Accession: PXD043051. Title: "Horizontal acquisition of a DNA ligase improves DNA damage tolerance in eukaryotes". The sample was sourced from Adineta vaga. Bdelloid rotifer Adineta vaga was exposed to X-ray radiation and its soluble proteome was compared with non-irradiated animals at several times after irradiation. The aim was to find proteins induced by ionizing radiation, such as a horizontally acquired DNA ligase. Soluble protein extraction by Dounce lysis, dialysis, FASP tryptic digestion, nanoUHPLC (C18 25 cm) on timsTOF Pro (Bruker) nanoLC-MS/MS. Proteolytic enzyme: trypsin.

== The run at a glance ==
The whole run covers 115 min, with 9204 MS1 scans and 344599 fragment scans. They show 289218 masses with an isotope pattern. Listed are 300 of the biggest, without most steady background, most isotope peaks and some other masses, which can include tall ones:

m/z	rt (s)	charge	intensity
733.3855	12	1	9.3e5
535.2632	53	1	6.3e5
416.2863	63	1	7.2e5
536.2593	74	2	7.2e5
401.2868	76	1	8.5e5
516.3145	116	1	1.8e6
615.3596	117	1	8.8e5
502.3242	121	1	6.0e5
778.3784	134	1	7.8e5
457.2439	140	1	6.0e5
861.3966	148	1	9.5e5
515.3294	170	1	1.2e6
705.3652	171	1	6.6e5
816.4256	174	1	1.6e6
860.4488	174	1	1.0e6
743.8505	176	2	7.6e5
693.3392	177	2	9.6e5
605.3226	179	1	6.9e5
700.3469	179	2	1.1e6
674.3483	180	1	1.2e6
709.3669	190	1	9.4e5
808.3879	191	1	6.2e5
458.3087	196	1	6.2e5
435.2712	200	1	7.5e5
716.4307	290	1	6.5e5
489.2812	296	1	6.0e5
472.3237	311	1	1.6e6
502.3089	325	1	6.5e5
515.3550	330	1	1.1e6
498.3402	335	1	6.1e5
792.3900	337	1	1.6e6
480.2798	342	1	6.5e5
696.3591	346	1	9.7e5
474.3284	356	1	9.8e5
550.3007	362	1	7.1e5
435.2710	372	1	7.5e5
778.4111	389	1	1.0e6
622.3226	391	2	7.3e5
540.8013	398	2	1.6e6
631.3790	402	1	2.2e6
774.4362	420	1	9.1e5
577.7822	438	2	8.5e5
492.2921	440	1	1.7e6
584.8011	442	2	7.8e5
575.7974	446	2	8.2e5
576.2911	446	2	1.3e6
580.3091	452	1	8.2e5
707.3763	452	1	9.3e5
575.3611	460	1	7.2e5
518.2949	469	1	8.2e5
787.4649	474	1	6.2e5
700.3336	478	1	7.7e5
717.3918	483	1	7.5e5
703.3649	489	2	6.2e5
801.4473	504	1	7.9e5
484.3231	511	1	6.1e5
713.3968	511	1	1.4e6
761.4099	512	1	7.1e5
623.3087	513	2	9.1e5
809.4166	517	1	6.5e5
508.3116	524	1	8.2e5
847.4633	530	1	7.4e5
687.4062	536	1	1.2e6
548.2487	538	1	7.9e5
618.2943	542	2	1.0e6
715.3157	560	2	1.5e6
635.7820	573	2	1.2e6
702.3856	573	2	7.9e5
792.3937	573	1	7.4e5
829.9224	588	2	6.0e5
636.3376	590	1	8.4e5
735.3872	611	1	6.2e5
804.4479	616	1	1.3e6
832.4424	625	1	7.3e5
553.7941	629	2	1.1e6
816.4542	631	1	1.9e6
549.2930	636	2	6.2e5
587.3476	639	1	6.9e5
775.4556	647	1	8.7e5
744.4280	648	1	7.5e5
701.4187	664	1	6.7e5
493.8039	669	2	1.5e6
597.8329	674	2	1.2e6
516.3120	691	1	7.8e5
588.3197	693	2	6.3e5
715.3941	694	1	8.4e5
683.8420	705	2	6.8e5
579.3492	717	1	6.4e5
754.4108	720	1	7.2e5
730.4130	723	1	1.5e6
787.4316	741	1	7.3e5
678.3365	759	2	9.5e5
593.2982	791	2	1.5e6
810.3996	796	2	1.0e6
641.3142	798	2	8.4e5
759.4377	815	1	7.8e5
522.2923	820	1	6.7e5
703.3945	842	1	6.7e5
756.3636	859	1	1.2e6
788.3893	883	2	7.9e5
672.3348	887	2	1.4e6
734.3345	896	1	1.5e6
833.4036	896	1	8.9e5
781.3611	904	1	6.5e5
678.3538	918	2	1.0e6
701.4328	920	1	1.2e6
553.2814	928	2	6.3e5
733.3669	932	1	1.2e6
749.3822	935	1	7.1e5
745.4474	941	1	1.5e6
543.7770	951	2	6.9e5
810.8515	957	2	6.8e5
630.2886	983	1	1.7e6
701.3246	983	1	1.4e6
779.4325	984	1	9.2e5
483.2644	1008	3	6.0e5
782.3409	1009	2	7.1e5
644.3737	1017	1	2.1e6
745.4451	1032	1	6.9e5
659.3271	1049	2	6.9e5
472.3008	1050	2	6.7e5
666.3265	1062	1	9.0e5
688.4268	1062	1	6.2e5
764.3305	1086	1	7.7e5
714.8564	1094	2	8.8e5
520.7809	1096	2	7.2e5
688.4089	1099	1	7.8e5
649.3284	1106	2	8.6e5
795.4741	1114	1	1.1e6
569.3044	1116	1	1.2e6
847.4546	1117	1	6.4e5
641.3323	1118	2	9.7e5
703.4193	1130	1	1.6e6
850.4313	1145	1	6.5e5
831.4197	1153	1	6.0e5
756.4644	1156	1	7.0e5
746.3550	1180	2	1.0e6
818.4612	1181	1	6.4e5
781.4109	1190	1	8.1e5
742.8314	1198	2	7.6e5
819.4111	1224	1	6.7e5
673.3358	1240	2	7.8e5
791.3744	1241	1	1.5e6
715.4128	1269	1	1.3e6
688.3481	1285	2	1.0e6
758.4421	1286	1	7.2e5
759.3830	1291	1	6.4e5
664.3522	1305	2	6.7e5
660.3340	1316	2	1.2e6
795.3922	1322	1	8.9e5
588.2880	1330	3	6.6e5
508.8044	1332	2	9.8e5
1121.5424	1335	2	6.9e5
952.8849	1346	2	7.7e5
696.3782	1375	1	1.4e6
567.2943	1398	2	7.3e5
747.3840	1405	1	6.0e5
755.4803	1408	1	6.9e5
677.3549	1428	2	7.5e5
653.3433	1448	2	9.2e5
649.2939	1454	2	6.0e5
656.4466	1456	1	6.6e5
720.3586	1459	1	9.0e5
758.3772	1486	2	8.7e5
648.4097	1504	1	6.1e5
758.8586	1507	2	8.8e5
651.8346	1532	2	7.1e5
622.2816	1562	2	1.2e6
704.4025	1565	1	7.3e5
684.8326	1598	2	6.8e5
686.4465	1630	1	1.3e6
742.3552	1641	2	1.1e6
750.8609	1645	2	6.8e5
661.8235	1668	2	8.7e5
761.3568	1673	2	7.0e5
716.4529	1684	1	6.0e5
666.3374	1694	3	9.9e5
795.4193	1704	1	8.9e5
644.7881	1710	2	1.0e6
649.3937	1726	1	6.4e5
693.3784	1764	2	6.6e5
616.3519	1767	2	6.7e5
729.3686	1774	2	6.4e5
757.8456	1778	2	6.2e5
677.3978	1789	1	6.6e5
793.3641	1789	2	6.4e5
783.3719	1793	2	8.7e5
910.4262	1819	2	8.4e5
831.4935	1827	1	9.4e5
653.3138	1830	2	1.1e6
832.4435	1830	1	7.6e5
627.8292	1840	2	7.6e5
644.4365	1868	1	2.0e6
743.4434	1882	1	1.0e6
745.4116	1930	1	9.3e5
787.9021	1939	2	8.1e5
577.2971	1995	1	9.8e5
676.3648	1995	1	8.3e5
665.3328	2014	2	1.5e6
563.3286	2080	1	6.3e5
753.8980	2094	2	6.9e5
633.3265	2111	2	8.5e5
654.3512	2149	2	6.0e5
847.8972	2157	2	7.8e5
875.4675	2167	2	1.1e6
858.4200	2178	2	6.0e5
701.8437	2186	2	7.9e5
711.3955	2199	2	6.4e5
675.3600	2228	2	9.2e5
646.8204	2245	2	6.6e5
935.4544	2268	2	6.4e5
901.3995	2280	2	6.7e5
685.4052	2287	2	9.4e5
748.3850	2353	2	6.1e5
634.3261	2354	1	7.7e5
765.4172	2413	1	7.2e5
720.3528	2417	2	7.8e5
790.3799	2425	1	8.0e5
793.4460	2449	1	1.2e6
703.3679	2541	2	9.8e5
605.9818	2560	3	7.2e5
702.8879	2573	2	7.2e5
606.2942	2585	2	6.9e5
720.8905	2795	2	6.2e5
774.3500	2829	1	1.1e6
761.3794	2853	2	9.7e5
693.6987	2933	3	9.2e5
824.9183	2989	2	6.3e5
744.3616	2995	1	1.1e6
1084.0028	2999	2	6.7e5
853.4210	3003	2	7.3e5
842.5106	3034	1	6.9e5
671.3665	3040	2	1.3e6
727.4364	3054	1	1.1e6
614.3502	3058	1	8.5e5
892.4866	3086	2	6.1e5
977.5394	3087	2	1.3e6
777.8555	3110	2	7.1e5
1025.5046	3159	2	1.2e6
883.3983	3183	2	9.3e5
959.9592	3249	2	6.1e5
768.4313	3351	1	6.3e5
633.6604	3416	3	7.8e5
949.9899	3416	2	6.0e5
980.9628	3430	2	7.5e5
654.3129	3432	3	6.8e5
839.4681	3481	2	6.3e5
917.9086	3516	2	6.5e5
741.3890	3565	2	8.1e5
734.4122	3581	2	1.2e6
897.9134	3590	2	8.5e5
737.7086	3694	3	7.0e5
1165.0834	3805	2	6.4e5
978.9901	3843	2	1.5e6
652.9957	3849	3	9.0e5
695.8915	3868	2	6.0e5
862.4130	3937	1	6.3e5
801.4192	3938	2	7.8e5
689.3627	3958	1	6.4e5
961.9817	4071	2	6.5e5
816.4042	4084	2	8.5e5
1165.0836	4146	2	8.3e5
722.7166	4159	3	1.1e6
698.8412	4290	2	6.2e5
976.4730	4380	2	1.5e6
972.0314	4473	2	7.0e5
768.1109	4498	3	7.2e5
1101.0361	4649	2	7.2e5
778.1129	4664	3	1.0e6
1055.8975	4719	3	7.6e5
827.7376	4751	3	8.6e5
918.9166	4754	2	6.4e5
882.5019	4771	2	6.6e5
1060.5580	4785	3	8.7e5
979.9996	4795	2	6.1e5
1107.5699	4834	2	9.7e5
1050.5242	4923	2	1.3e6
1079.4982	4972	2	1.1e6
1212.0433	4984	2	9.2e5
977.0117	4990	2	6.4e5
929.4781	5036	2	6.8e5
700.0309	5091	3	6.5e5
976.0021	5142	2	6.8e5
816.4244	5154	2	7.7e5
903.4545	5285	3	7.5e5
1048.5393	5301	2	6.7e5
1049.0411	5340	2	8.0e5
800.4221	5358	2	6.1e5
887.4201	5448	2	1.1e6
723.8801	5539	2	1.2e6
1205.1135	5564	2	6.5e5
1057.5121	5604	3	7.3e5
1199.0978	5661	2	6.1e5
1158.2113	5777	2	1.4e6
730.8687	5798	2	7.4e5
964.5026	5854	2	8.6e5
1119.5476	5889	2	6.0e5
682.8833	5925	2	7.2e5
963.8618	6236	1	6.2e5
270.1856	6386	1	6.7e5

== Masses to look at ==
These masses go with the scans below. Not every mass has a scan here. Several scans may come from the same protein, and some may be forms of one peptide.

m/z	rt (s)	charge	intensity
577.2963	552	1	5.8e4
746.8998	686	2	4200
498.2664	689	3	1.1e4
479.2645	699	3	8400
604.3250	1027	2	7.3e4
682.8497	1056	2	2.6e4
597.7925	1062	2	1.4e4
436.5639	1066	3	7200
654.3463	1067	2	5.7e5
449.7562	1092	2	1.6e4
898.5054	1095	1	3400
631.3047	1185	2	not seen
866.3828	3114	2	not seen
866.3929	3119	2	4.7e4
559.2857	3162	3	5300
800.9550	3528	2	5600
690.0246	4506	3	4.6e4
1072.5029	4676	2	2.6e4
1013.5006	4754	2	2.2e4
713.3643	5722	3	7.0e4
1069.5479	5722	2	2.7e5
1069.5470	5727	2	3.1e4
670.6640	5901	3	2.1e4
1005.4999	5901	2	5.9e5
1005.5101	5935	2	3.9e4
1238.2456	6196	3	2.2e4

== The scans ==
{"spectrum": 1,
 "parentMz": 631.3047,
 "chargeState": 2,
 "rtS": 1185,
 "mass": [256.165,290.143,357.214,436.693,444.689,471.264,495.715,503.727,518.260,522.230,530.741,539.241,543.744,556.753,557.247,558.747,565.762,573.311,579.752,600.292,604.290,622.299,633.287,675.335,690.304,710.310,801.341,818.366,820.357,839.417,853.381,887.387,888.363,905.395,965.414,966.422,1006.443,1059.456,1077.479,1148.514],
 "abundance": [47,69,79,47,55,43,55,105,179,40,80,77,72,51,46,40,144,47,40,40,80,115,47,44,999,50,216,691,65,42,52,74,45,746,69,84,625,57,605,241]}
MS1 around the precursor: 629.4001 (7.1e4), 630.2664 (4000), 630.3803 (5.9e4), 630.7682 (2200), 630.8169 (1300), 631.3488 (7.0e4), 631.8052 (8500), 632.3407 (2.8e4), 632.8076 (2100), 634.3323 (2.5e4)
Peak assignments: 290.143 y2 +DR, 518.260 y4 +LD, 633.287 y5 +D, 690.304 y6 +G, 818.366 y7 +Q, 905.395 y8 +S, 1006.443 y9 +T, 503.727 y9(2+), 1077.479 y10 +A, 539.241 y10(2+), 1148.514 y11 +A, 256.165 b3 +IAA, 357.214 b4 +T, 801.341 y7-17, 887.387 y8-18, 888.363 y8-17, 444.689 y8-17(2+), 1059.456 y10-18, 530.741 y10-17(2+), 565.762 y11-18(2+), 839.417 b9-18, 622.299 parent-18(2+)
Peptide candidates:
* IAATSQGDLDDR (almost certain, 99%)

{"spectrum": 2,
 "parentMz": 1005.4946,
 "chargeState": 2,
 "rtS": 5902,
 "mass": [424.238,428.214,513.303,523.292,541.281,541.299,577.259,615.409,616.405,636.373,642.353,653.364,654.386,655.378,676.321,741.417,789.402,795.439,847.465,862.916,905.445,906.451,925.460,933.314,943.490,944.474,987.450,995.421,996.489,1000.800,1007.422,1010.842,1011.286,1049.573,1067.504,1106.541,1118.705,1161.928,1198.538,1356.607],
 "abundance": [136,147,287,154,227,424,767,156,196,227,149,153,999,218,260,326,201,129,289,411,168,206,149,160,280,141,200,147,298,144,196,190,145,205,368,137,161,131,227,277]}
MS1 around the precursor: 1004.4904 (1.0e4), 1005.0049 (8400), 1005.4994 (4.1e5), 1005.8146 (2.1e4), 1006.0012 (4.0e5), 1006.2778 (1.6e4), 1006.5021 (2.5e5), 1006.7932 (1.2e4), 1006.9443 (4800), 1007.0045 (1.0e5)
Peak assignments: 577.259 y5, 676.321 y6 +V, 789.402 y7 +L, 1067.504 y9 +YD, 1198.538 y10 +M, 1356.607 y12 +SA, 428.214 b4, 541.299 b5 +L, 654.386 b6 +I, 741.417 b7 +S, 943.490 b9 +AM, 1106.541 b10 +Y, 523.292 b5-18, 636.373 b6-18, 795.439 b8-17, 513.303 a5, 996.489 parent-18(2+)
Peptide candidates:
* ELANLISAMYDLVGESD(me)R (about even, 50%)
* ELANLISAMYDLVGE(me)SDR (less likely, 35%)
The fragments leave the site open.

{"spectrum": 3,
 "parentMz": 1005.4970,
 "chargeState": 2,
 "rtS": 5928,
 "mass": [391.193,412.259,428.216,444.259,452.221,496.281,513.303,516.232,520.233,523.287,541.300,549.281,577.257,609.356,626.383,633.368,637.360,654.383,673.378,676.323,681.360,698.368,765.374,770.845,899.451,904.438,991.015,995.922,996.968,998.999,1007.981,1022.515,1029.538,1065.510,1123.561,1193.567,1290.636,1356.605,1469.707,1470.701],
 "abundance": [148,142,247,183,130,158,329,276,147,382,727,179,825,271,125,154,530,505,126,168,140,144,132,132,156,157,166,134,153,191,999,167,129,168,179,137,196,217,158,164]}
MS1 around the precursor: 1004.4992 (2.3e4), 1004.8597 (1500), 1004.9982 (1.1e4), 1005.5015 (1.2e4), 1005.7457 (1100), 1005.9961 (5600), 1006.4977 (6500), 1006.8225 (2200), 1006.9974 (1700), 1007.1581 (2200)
Peak assignments: none made
Peptide candidates: no reliable match

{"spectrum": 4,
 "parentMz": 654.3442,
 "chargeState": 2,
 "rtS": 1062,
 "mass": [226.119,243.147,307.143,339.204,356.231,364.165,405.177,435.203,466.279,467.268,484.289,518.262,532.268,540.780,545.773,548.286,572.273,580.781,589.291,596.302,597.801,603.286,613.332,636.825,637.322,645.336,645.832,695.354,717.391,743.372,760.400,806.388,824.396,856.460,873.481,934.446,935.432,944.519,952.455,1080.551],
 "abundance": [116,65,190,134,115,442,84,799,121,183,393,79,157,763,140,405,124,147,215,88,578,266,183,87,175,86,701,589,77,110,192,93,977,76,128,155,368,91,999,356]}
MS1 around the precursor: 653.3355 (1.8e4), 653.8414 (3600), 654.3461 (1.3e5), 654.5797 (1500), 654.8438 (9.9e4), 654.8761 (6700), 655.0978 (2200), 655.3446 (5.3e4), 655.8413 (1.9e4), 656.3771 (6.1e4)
Peak assignments: 307.143 y2 +C(cam)K, 364.165 y3 +G, 435.203 y4 +A, 548.286 y5 +I, 695.354 y6 +F, 824.396 y7 +E, 952.455 y8 +Q, 1080.551 y9 +K, 540.780 y9(2+), 597.801 y10(2+) +N, 356.231 b3 +LNK, 484.289 b4 +Q, 613.332 b5 +E, 760.400 b6 +F, 873.481 b7 +I, 944.519 b8 +A, 806.388 y7-18, 934.446 y8-18, 935.432 y8-17, 532.268 y9-17(2+), 589.291 y10-17(2+), 339.204 b3-17, 466.279 b4-18, 596.302 b5-17, 743.372 b6-17, 856.460 b7-17, 645.336 parent-18(2+), 645.832 parent-17(2+), 243.147 int. NK, 405.177 int. QEF, 518.262 int. QEFI
Peptide candidates:
* LNKQEFIAGC(cam)K (almost certain, 99%)

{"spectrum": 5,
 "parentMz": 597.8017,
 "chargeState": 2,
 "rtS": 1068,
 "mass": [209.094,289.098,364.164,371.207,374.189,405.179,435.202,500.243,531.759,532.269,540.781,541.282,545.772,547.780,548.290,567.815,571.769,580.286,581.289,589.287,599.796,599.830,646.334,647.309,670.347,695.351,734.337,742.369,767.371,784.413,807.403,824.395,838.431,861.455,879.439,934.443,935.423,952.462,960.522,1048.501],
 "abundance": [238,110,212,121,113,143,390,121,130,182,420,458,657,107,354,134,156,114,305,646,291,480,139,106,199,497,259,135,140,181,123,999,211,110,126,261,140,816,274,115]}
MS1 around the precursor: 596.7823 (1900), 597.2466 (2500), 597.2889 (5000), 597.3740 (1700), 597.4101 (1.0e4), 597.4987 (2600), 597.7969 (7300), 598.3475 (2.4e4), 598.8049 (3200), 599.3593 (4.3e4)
Against scan 4, this peptide measures about 113.09 Da lighter. Recurring here: scan 4's y3, y4, y5, y6, y7, y8 and y9(2+). Shifted by that mass: scan 4's b4 to 371.207 (b3 here), b5 to 500.243 (b4 here), b6 to 647.309 (b5 here).
Peak assignments: 364.164 y3 +GC(cam)K, 435.202 y4 +A, 548.290 y5 +I, 695.351 y6 +F, 824.395 y7 +E, 952.462 y8 +Q, 540.781 y9(2+) +K, 371.207 b3 +NKQ, 500.243 b4 +E, 647.309 b5 +F, 1048.501 b9, 934.443 y8-18, 935.423 y8-17, 532.269 y9-17(2+), 589.287 parent-17(2+), 289.098 int. AGC(cam), 405.179 int. QEF, 541.282 y9(2+) 13C
Peptide candidates:
* NKQEFIAGC(cam)K (almost certain, 99%)

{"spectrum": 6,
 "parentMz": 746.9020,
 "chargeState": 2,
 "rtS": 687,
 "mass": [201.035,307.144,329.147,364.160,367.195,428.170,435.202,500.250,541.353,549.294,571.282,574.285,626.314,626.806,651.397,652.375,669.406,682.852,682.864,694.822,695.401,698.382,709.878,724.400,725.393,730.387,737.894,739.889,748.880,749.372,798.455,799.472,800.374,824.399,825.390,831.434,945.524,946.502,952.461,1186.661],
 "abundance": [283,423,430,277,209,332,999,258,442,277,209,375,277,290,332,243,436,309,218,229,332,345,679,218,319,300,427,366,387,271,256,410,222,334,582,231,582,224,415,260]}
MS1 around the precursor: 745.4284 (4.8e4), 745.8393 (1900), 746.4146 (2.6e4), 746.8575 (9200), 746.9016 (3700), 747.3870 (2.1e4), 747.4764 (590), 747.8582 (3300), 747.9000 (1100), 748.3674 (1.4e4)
Peak assignments: none made
Peptide candidates: no peptide assigned

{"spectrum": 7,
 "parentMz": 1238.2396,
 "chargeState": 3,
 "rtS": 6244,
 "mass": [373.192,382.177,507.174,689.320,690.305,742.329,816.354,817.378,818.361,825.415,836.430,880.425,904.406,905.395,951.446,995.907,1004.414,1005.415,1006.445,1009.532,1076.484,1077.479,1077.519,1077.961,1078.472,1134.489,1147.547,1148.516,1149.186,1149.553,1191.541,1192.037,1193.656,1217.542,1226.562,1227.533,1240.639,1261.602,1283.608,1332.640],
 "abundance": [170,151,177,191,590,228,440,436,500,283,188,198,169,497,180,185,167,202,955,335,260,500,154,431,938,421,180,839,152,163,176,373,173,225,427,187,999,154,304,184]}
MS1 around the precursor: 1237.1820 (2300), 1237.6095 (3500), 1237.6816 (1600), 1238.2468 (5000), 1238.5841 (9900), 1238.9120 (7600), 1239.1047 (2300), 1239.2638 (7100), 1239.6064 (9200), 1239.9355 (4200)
Compared with scan 1, the neutral mass is about 2451.10 Da heavier. Shared peaks include scan 1's y6, y7, y8, y9, y10 and y11.
Peak assignments: 690.305 y6, 818.361 y7 +Q, 905.395 y8 +S, 1006.445 y9 +T, 1077.479 y10 +A, 1148.516 y11 +A, 1261.602 y12 +I, 1332.640 y13 +A, 382.177 b3 +YAF, 816.354 b7, 507.174 int. DFDE
Peptide candidates:
* YAFATFDANNDGTIDFDEFLLAIAATSQGDLDDR (highly likely, 90%)

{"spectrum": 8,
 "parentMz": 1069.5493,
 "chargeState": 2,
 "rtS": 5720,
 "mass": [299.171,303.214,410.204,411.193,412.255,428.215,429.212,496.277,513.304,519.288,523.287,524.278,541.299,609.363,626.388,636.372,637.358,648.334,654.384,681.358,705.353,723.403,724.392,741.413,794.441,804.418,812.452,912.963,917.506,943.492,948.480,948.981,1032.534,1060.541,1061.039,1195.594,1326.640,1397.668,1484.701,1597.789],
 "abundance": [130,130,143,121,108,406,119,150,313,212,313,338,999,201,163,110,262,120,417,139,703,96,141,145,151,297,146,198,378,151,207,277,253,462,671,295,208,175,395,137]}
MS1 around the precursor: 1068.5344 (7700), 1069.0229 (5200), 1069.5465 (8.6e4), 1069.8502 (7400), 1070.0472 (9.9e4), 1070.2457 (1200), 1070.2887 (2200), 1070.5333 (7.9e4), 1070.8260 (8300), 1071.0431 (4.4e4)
Peak assignments: none made
Peptide candidates: unidentified

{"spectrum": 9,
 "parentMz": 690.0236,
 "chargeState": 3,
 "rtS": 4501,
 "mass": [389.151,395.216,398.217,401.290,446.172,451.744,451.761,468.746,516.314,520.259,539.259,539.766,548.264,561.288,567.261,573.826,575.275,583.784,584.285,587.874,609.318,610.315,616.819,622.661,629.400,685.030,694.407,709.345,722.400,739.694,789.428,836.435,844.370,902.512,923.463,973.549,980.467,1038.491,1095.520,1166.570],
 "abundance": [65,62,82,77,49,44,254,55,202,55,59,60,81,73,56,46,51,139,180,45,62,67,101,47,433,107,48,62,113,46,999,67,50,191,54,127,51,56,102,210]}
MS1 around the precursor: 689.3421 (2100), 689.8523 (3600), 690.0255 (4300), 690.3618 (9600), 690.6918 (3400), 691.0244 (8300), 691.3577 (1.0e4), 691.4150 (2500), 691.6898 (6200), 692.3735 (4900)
Peak assignments: none made
Peptide candidates: unassigned

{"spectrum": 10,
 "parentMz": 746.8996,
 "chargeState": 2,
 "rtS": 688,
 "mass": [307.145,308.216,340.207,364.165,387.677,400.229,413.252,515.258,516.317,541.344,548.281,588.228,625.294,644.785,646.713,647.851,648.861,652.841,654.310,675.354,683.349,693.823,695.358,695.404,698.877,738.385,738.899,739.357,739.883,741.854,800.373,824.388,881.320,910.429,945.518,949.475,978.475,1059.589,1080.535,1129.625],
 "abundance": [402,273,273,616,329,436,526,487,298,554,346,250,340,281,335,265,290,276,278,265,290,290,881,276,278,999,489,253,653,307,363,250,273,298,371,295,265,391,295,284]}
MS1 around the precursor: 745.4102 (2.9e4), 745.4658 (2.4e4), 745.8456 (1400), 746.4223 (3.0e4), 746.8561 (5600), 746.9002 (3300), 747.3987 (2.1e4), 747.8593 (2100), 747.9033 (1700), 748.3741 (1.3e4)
Against scan 4, the neutral mass is about 185.11 Da heavier. Recurring here: that scan's y2, y3, y5, y6, y7 and y9. Shifted by that mass: scan 4's b3 to 541.344 (b4 here), b6 to 945.518 (b7 here), b8 to 1129.625 (b9 here).
Peak assignments: 307.145 y2 +C(cam)K, 364.165 y3 +G, 548.281 y5 +IA, 695.358 y6 +F, 824.388 y7 +E, 1080.535 y9 +KQ, 413.252 b3 +K(cam)LN, 541.344 b4 +K, 945.518 b7 +QEF, 1129.625 b9 +IA, 738.385 parent-17(2+)
Peptide candidates:
* K(cam)LNKQEFIAGC(cam)K (about even, 55%)
* (cam)-KLNKQEFIAGC(cam)K (less likely, 5%)
The fragments leave the site open.

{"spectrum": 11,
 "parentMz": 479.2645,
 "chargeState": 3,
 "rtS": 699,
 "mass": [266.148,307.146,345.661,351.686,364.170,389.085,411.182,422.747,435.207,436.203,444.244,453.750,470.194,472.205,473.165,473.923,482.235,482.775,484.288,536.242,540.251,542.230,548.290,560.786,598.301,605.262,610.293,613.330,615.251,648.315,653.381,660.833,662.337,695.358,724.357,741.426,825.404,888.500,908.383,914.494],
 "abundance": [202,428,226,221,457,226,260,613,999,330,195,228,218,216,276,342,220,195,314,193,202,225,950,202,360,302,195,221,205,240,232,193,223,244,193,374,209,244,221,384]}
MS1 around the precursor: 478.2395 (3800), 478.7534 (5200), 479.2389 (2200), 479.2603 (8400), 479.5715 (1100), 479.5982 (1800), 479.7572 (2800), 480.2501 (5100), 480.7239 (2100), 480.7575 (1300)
Against scan 4, the neutral mass is about 128.10 Da heavier. The peaks in common include that scan's y2, y3, y4, y5 and y6. Shifted by that mass: that scan's b5 to 741.426 (b6 here), b6 to 888.500 (b7 here).
Peak assignments: 307.146 y2 +C(cam)K, 364.170 y3 +G, 435.207 y4 +A, 548.290 y5 +I, 695.358 y6 +F, 741.426 b6, 888.500 b7 +F, 484.288 int. LNKQ
Peptide candidates:
* KLNKQEFIAGC(cam)K (highly likely, 90%)

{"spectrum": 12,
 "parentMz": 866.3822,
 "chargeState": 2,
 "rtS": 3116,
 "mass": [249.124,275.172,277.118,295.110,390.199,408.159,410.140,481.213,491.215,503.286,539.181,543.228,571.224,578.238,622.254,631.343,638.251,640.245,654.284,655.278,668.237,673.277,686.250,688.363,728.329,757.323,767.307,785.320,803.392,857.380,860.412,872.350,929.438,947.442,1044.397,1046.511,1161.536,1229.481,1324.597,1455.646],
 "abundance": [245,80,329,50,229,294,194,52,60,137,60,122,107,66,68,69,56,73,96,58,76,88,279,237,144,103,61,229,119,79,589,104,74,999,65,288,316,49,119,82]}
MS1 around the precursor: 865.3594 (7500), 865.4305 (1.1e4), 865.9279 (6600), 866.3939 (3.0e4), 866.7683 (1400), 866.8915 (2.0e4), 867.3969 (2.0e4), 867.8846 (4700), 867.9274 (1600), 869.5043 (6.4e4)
Peak assignments: 275.172 y2 +QK, 390.199 y3 +D, 503.286 y4 +I, 631.343 y5 +Q, 688.363 y6 +G, 803.392 y7 +D, 860.412 y8 +G, 947.442 y9 +S, 1046.511 y10 +V, 1161.536 y11 +D, 1324.597 y12 +Y, 1455.646 y13 +M, 728.329 y13(2+), 277.118 b2 +FE, 408.159 b3 +M, 571.224 b4 +Y, 686.250 b5 +D, 785.320 b6 +V, 872.350 b7 +S, 1044.397 b9 +GD, 1229.481 b11 +GQ, 929.438 y9-18, 654.284 y12-17(2+), 668.237 b5-18, 767.307 b6-18, 249.124 a2, 543.228 a4, 757.323 a6, 857.380 parent-18(2+), 295.110 int. MY, 410.140 int. MYD, 539.181 int. EMYD
Peptide candidates:
* FEMYDVSGDGQIDQK (almost certain, 99%)

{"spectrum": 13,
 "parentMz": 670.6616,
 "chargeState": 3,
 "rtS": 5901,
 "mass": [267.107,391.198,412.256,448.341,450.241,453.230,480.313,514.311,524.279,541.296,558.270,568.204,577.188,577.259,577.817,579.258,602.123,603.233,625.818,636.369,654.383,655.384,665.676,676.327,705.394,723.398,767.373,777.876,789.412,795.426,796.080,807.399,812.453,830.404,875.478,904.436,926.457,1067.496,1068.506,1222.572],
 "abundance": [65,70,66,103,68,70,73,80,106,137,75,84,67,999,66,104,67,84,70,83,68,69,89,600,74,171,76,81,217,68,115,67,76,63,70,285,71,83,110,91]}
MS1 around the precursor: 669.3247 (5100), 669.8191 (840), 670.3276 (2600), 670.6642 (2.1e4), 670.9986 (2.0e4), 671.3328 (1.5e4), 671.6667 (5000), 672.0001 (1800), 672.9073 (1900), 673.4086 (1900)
Peak assignments: none made
Peptide candidates: no reliable match

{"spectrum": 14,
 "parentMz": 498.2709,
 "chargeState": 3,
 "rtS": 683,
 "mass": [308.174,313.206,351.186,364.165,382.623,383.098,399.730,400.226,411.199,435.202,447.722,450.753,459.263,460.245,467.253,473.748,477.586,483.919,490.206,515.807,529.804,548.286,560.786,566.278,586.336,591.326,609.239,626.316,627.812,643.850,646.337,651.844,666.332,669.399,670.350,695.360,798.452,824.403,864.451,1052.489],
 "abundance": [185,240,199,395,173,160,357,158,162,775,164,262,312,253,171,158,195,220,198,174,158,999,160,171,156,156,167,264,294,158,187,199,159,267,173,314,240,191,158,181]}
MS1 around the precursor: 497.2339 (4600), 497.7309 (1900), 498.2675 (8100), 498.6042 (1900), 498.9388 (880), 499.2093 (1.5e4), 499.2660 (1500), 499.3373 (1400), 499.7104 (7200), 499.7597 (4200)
Compared with scan 11, the neutral mass is about 57.02 Da heavier. The peaks in common include scan 11's y3, y4, y5 and y6. Shifted by that mass: scan 11's b6 to 798.452.
Peak assignments: 364.165 y3 +GC(cam)K, 435.202 y4 +A, 548.286 y5 +I, 695.360 y6 +F, 824.403 y7 +E, 626.316 y10(2+) +NK(cam)Q, 669.399 b5, 798.452 b6 +E, 399.730 b6(2+), 529.804 b8(2+) +FI, 560.786 y9-17(2+)
Peptide candidates:
* KLNK(cam)QEFIAGC(cam)K (about even, 60%)
* K(cam)LNKQEFIAGC(cam)K (less likely, 10%)
The fragments leave the site open.

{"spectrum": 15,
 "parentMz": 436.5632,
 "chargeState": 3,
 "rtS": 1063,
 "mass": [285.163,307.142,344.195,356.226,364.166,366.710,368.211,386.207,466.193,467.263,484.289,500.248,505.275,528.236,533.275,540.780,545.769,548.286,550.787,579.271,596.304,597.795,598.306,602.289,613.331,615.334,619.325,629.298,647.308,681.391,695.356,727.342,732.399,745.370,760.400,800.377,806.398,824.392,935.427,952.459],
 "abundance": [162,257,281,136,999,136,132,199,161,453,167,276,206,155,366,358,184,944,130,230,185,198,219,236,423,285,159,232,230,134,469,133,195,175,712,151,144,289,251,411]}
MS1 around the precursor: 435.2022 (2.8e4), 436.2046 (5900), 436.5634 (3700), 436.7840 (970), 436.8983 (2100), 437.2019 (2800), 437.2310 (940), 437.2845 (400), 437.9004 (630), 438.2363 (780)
Same neutral mass as scan 4, in a different charge state and at about the same time. Shared peaks include scan 4's y2, y3, y5, y6, y7, y8, y9(2+) and y10(2+).
Peak assignments: 307.142 y2 +C(cam)K, 364.166 y3 +G, 548.286 y5 +IA, 695.356 y6 +F, 824.392 y7 +E, 952.459 y8 +Q, 540.780 y9(2+) +K, 597.795 y10(2+) +N, 356.226 b3 +LNK, 484.289 b4 +Q, 613.331 b5 +E, 760.400 b6 +F, 935.427 y8-17, 467.263 b4-17, 596.304 b5-17, 500.248 int. NKQE, 533.275 int. KQEF
Peptide candidates:
* LNKQEFIAGC(cam)K (almost certain, 99%)

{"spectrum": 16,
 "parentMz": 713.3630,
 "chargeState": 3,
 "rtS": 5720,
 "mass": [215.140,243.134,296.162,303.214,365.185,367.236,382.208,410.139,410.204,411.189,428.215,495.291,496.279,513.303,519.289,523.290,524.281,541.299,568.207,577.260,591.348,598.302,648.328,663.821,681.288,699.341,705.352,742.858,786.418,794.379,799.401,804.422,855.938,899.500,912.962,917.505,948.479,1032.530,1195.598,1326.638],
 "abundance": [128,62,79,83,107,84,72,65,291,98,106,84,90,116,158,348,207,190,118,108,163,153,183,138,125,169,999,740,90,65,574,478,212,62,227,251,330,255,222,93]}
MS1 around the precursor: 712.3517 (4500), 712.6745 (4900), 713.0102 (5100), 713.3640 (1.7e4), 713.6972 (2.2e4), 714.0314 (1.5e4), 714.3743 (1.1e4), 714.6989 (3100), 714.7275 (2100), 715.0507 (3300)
Peak assignments: none made
Peptide candidates: no confident match

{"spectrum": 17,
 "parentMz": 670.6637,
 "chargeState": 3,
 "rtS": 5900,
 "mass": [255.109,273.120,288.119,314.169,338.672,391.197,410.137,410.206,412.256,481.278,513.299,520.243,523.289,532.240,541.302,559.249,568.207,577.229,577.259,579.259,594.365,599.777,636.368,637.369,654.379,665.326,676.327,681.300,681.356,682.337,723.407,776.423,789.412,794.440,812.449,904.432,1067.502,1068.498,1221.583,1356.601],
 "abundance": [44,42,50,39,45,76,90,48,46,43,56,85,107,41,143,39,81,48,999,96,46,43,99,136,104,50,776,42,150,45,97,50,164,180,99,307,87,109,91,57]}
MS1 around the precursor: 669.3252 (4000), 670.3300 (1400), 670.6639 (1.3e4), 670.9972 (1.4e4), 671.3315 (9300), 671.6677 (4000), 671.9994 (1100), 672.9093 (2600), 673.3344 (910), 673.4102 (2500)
Peak assignments: none made
Peptide candidates: none found

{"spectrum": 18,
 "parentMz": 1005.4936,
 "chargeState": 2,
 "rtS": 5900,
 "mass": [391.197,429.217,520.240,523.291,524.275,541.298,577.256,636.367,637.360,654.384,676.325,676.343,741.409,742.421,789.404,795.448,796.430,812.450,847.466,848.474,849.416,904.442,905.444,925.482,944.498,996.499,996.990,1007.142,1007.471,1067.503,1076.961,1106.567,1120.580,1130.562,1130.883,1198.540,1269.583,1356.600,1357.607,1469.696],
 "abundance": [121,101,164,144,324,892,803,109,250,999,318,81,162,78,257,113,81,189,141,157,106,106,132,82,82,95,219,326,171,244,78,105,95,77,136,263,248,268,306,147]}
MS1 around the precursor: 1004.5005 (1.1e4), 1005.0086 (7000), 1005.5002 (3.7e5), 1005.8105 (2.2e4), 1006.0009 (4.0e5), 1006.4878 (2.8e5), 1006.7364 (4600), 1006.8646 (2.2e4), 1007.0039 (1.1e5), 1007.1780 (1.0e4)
Peak assignments: none made
Peptide candidates: none found

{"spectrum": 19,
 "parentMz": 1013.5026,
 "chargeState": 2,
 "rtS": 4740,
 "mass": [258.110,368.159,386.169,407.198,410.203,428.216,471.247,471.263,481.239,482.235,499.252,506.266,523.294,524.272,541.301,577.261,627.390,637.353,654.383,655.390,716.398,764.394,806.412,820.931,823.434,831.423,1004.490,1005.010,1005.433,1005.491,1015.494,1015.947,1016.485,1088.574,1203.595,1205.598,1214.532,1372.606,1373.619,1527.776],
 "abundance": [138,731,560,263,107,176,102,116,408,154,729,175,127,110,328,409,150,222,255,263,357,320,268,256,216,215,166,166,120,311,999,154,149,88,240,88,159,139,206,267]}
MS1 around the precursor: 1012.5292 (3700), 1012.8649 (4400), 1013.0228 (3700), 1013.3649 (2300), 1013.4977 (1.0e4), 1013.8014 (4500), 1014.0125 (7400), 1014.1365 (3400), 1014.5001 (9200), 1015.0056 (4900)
Peak assignments: none made
Peptide candidates: no peptide assigned

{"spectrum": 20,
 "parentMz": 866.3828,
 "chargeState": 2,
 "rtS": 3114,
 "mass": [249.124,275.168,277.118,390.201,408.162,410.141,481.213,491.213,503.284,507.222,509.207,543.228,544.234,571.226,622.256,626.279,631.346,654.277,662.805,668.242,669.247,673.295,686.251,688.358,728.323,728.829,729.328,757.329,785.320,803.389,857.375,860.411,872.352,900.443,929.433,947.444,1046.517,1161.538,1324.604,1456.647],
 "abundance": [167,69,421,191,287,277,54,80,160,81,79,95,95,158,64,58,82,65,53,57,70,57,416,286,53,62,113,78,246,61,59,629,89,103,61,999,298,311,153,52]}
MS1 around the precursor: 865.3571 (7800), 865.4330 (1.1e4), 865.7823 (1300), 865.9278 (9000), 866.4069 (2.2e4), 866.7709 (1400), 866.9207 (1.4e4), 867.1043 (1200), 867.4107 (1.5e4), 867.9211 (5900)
The same precursor as scan 12 and at about the same time. Recurring here: that scan's y6, y7, y8, y9, y10, y11, y12 and y13(2+).
Peak assignments: 275.168 y2 +QK, 390.201 y3 +D, 503.284 y4 +I, 631.346 y5 +Q, 688.358 y6 +G, 803.389 y7 +D, 860.411 y8 +G, 947.444 y9 +S, 1046.517 y10 +V, 1161.538 y11 +D, 1324.604 y12 +Y, 662.805 y12(2+), 728.323 y13(2+) +M, 277.118 b2 +FE, 408.162 b3 +M, 571.226 b4 +Y, 686.251 b5 +D, 785.320 b6 +V, 872.352 b7 +S, 929.433 y9-18, 668.242 b5-18, 249.124 a2, 543.228 a4, 757.329 a6, 857.375 parent-18(2+), 410.141 int. MYD, 509.207 int. MYDV, 728.829 y13(2+) 13C
Peptide candidates:
* FEMYDVSGDGQIDQK (almost certain, 99%)

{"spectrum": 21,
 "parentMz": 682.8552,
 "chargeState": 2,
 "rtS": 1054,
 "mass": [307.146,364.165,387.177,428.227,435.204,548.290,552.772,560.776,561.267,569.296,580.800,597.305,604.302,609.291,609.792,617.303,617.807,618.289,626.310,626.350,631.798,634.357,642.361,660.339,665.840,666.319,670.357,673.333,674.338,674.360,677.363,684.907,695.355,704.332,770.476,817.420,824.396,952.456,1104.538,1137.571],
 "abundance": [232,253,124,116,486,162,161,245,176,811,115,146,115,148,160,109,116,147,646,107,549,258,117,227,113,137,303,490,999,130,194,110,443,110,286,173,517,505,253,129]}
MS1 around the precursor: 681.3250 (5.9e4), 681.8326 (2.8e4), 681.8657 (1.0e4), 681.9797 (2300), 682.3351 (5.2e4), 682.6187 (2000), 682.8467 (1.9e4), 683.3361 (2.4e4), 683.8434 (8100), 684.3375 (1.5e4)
Relative to scan 4, this peptide measures about 57.02 Da heavier. Shared peaks include scan 4's y2, y3, y4, y5, y6, y7 and y8. Moved by the same mass, divided by the ion's charge: that scan's b5 to 670.357, b6 to 817.420, y9 to 1137.571, y9(2+) to 569.296, y10(2+) to 626.310.
Peak assignments: 307.146 y2 +C(cam)K, 364.165 y3 +G, 435.204 y4 +A, 548.290 y5 +I, 695.355 y6 +F, 824.396 y7 +E, 952.456 y8 +Q, 1137.571 y9 +K(cam), 569.296 y9(2+), 626.310 y10(2+) +N, 670.357 b5, 817.420 b6 +F, 609.792 b10(2+), 560.776 y9-17(2+), 617.303 y10-18(2+), 617.807 y10-17(2+), 642.361 a5, 674.338 parent-17(2+), 428.227 int. NK(cam)Q
Peptide candidates:
* LNK(cam)QEFIAGC(cam)K (highly likely, 90%)

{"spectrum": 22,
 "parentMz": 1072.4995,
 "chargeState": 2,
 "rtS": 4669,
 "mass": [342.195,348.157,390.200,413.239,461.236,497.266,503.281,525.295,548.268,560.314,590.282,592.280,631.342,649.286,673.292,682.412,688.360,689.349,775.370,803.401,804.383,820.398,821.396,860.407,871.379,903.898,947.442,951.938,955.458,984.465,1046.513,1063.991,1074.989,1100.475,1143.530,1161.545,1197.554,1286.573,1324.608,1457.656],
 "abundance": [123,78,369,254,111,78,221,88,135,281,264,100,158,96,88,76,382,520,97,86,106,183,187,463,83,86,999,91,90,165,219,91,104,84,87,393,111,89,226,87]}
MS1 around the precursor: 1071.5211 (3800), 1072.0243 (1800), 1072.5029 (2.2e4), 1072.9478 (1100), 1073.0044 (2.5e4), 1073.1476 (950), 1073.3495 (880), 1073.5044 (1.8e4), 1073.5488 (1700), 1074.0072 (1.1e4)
Relative to scan 20, this peptide measures about 412.23 Da heavier. The peaks in common include that scan's y5, y6, y7, y8, y9, y10, y11 and y12. Moved by the same mass: scan 20's b2 to 689.349 (b6 here), b3 to 820.398 (b7 here), b6 to 1197.554 (b10 here).
Peak assignments: 390.200 y3 +DQK, 503.281 y4 +I, 631.342 y5 +Q, 688.360 y6 +G, 803.401 y7 +D, 860.407 y8 +G, 947.442 y9 +S, 1046.513 y10 +V, 1161.545 y11 +D, 1324.608 y12 +Y, 413.239 b4, 560.314 b5 +F, 689.349 b6 +E, 820.398 b7 +M, 1197.554 b10 +YDV, 1143.530 y11-18, 1063.991 parent-17(2+), 348.157 int. AFE, 821.396 b7 13C
Peptide candidates:
* LEVAFEMYDVSGDGQIDQK (more likely than not, 80%)
* LELAFDMYDVSGDGQIDQK (less likely, 20%)
The evidence is split between these peptides.

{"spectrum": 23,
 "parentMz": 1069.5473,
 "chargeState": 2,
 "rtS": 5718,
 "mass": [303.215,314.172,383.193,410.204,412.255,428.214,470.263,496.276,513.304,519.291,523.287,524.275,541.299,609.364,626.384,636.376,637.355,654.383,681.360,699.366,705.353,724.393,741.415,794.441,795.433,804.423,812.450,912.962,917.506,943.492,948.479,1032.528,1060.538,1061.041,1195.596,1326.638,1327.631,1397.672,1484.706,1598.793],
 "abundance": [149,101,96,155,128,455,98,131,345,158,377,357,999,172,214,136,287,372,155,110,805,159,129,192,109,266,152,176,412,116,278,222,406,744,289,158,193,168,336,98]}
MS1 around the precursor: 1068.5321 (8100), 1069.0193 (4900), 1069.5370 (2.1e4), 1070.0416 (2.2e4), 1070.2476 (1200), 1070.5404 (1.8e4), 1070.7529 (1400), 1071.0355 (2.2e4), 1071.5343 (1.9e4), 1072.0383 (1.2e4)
Peak assignments: none made
Peptide candidates: unknown

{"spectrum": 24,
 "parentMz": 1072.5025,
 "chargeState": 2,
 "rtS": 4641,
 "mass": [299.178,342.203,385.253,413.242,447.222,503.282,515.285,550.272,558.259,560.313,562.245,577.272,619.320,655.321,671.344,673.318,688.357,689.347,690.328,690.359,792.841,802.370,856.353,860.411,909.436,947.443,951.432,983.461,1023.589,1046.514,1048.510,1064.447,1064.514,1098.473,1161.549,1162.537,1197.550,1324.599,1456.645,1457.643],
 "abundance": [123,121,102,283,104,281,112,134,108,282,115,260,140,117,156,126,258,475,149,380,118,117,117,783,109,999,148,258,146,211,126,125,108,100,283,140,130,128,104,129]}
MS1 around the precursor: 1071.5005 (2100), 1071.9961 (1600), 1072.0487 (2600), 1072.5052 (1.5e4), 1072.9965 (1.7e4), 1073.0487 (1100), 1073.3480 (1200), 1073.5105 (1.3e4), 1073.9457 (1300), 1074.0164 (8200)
Against scan 20, this peptide measures about 412.24 Da heavier. The peaks in common include scan 20's y4, y6, y8, y9, y10, y11 and y12. Moved by the same mass: scan 20's b2 to 689.347 (b6 here), b4 to 983.461 (b8 here), b5 to 1098.473 (b9 here), b6 to 1197.550 (b10 here).
Peak assignments: 503.282 y4, 688.357 y6 +GQ, 860.411 y8 +GD, 947.443 y9 +S, 1046.514 y10 +V, 1161.549 y11 +D, 1324.599 y12 +Y, 792.841 y14(2+) +EM, 951.432 y17(2+) +VAF, 342.203 b3 +LEV, 413.242 b4 +A, 560.313 b5 +F, 689.347 b6 +E, 983.461 b8 +MY, 1098.473 b9 +D, 1197.550 b10 +V, 1456.645 b13 +SGD, 671.344 b6-18, 802.370 b7-18, 447.222 int. EVAF, 1457.643 b13 13C
Peptide candidates:
* LEVAFEMYDVSGDGQIDQK (almost certain, 99%)

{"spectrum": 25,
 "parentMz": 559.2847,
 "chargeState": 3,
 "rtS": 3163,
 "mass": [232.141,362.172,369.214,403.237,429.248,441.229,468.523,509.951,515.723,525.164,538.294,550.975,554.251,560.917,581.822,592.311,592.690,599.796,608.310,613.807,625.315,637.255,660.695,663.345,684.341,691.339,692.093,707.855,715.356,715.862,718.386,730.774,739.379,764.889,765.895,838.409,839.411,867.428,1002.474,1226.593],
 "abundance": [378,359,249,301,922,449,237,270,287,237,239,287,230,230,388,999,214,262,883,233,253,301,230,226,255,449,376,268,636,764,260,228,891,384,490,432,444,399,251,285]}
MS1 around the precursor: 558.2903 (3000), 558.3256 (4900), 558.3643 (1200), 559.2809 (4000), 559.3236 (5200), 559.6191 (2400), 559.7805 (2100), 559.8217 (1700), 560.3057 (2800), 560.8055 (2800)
Peak assignments: 429.248 y4, 592.311 y5 +Y, 739.379 y6 +F, 867.428 y7 +Q, 608.310 y9(2+) +YK(cam), 715.356 y11(2+) +DV, 764.889 y12(2+) +V, 362.172 b3 +FVD, 599.796 y9-17(2+), 715.862 y11(2+) 13C
Peptide candidates:
* FVDVYK(cam)QFYPQGK (more likely than not, 75%)

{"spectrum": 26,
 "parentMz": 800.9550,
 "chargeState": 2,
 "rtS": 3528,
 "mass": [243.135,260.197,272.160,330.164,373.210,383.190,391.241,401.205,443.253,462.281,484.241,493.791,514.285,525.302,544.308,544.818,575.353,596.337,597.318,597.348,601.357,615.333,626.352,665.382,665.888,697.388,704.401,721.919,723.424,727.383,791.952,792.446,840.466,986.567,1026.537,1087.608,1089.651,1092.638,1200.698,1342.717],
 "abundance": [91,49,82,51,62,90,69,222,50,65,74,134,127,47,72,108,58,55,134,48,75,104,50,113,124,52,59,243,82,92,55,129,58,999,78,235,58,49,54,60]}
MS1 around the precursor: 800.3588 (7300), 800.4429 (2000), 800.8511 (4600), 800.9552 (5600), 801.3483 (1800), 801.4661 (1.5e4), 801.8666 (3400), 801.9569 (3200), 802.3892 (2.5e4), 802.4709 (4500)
Peak assignments: 260.197 y2 +LK, 391.241 y3 +M, 462.281 y4 +A, 575.353 y5 +I, 704.401 y6 +E, 986.567 y8 +PK(cam), 493.791 y8(2+), 1087.608 y9 +T, 544.308 y9(2+), 1200.698 y10 +L, 665.382 y11(2+) +E, 721.919 y12(2+) +L, 272.160 b3 +ASL, 401.205 b4 +E, 514.285 b5 +L, 615.333 b6 +T, 1026.537 b9 +PK(cam)E, 383.190 b4-18, 597.318 b6-18, 373.210 a4, 791.952 parent-18(2+), 792.446 parent-17(2+), 243.135 int. LE, 330.164 int. SLE, 525.302 int. PK(cam)EI, 596.337 int. PK(cam)EIA, 727.383 int. PK(cam)EIAM, 665.888 y11(2+) 13C
Peptide candidates:
* ASLELTPK(cam)EIAMLK (more likely than not, 75%)

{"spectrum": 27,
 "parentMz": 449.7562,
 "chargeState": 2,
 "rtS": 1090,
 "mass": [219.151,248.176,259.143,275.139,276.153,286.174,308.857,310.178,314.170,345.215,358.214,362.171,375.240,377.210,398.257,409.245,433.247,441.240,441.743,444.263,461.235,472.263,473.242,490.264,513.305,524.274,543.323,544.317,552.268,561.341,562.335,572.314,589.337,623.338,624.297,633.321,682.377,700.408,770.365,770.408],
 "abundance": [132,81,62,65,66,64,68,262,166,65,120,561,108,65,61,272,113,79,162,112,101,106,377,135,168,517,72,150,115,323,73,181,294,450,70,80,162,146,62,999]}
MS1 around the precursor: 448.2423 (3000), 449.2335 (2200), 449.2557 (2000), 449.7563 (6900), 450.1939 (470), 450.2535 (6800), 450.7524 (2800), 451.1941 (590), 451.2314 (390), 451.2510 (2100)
Peak assignments: 310.178 y2 +YK, 409.245 y3 +V, 524.274 y4 +D, 623.338 y5 +V, 770.408 y6 +F, 375.240 b3 +KFV, 490.264 b4 +D, 589.337 b5 +V, 259.143 b2-17, 358.214 b3-17, 472.263 b4-18, 473.242 b4-17, 572.314 b5-17, 248.176 a2, 561.341 a5, 441.240 parent-17(2+), 314.170 int. VDV, 362.171 int. FVD
Peptide candidates:
* KFVDVYK (almost certain, 99%)

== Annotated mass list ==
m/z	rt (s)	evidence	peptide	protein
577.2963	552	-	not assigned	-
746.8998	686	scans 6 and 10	K(cam)LNKQEFIAGC(cam)K (uncertain)	EF-hand domain-containing protein (A0A818SH97), if the peptide is right
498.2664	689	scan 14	KLNK(cam)QEFIAGC(cam)K (uncertain)	EF-hand domain-containing protein (A0A818SH97), if the peptide is right
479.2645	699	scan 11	KLNKQEFIAGC(cam)K	EF-hand domain-containing protein (A0A818SH97)
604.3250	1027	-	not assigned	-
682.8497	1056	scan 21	LNK(cam)QEFIAGC(cam)K	EF-hand domain-containing protein (A0A818SH97)
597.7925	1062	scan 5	NKQEFIAGC(cam)K	EF-hand domain-containing protein (A0A818SH97)
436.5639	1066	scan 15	LNKQEFIAGC(cam)K	EF-hand domain-containing protein (A0A818SH97)
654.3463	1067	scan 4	LNKQEFIAGC(cam)K	EF-hand domain-containing protein (A0A818SH97)
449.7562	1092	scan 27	KFVDVYK	EF-hand domain-containing protein (A0A818SH97)
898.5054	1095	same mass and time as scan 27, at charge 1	KFVDVYK	EF-hand domain-containing protein (A0A818SH97)
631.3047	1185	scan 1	IAATSQGDLDDR	EF-hand domain-containing protein (A0A818SH97)
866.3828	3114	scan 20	FEMYDVSGDGQIDQK	EF-hand domain-containing protein (A0A818SH97)
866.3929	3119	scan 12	FEMYDVSGDGQIDQK	EF-hand domain-containing protein (A0A818SH97)
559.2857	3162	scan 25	FVDVYK(cam)QFYPQGK (uncertain)	EF-hand domain-containing protein (A0A818SH97), if the peptide is right
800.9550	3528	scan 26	ASLELTPK(cam)EIAMLK (uncertain)	EF-hand domain-containing protein (A0A818SH97), if the peptide is right
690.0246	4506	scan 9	not assigned	-
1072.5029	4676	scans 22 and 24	LEVAFEMYDVSGDGQIDQK	EF-hand domain-containing protein (A0A818SH97)
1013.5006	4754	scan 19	not assigned	-
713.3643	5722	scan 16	not assigned	-
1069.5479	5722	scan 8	not assigned	-
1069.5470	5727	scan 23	not assigned	-
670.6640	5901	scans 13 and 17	not assigned	-
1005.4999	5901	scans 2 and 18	ELANLISAMYDLVGESD(me)R (site uncertain)	EF-hand domain-containing protein (A0A818SH97)
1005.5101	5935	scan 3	not assigned	-
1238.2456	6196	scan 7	YAFATFDANNDGTIDFDEFLLAIAATSQGDLDDR	EF-hand domain-containing protein (A0A818SH97)

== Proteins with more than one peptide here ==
- Scans 1, 2, 4, 5, 7, 11, 12, 15, 20, 21, 24 and 27: 9 peptides of EF-hand domain-containing protein (BJG266_LOCUS44797, A0A818SH97, Adineta steineri). These scans cover residues 54-60, 74-144 and 168-179 of its 192 residues. Scans 10, 14, 22, 25 and 26 may belong here too.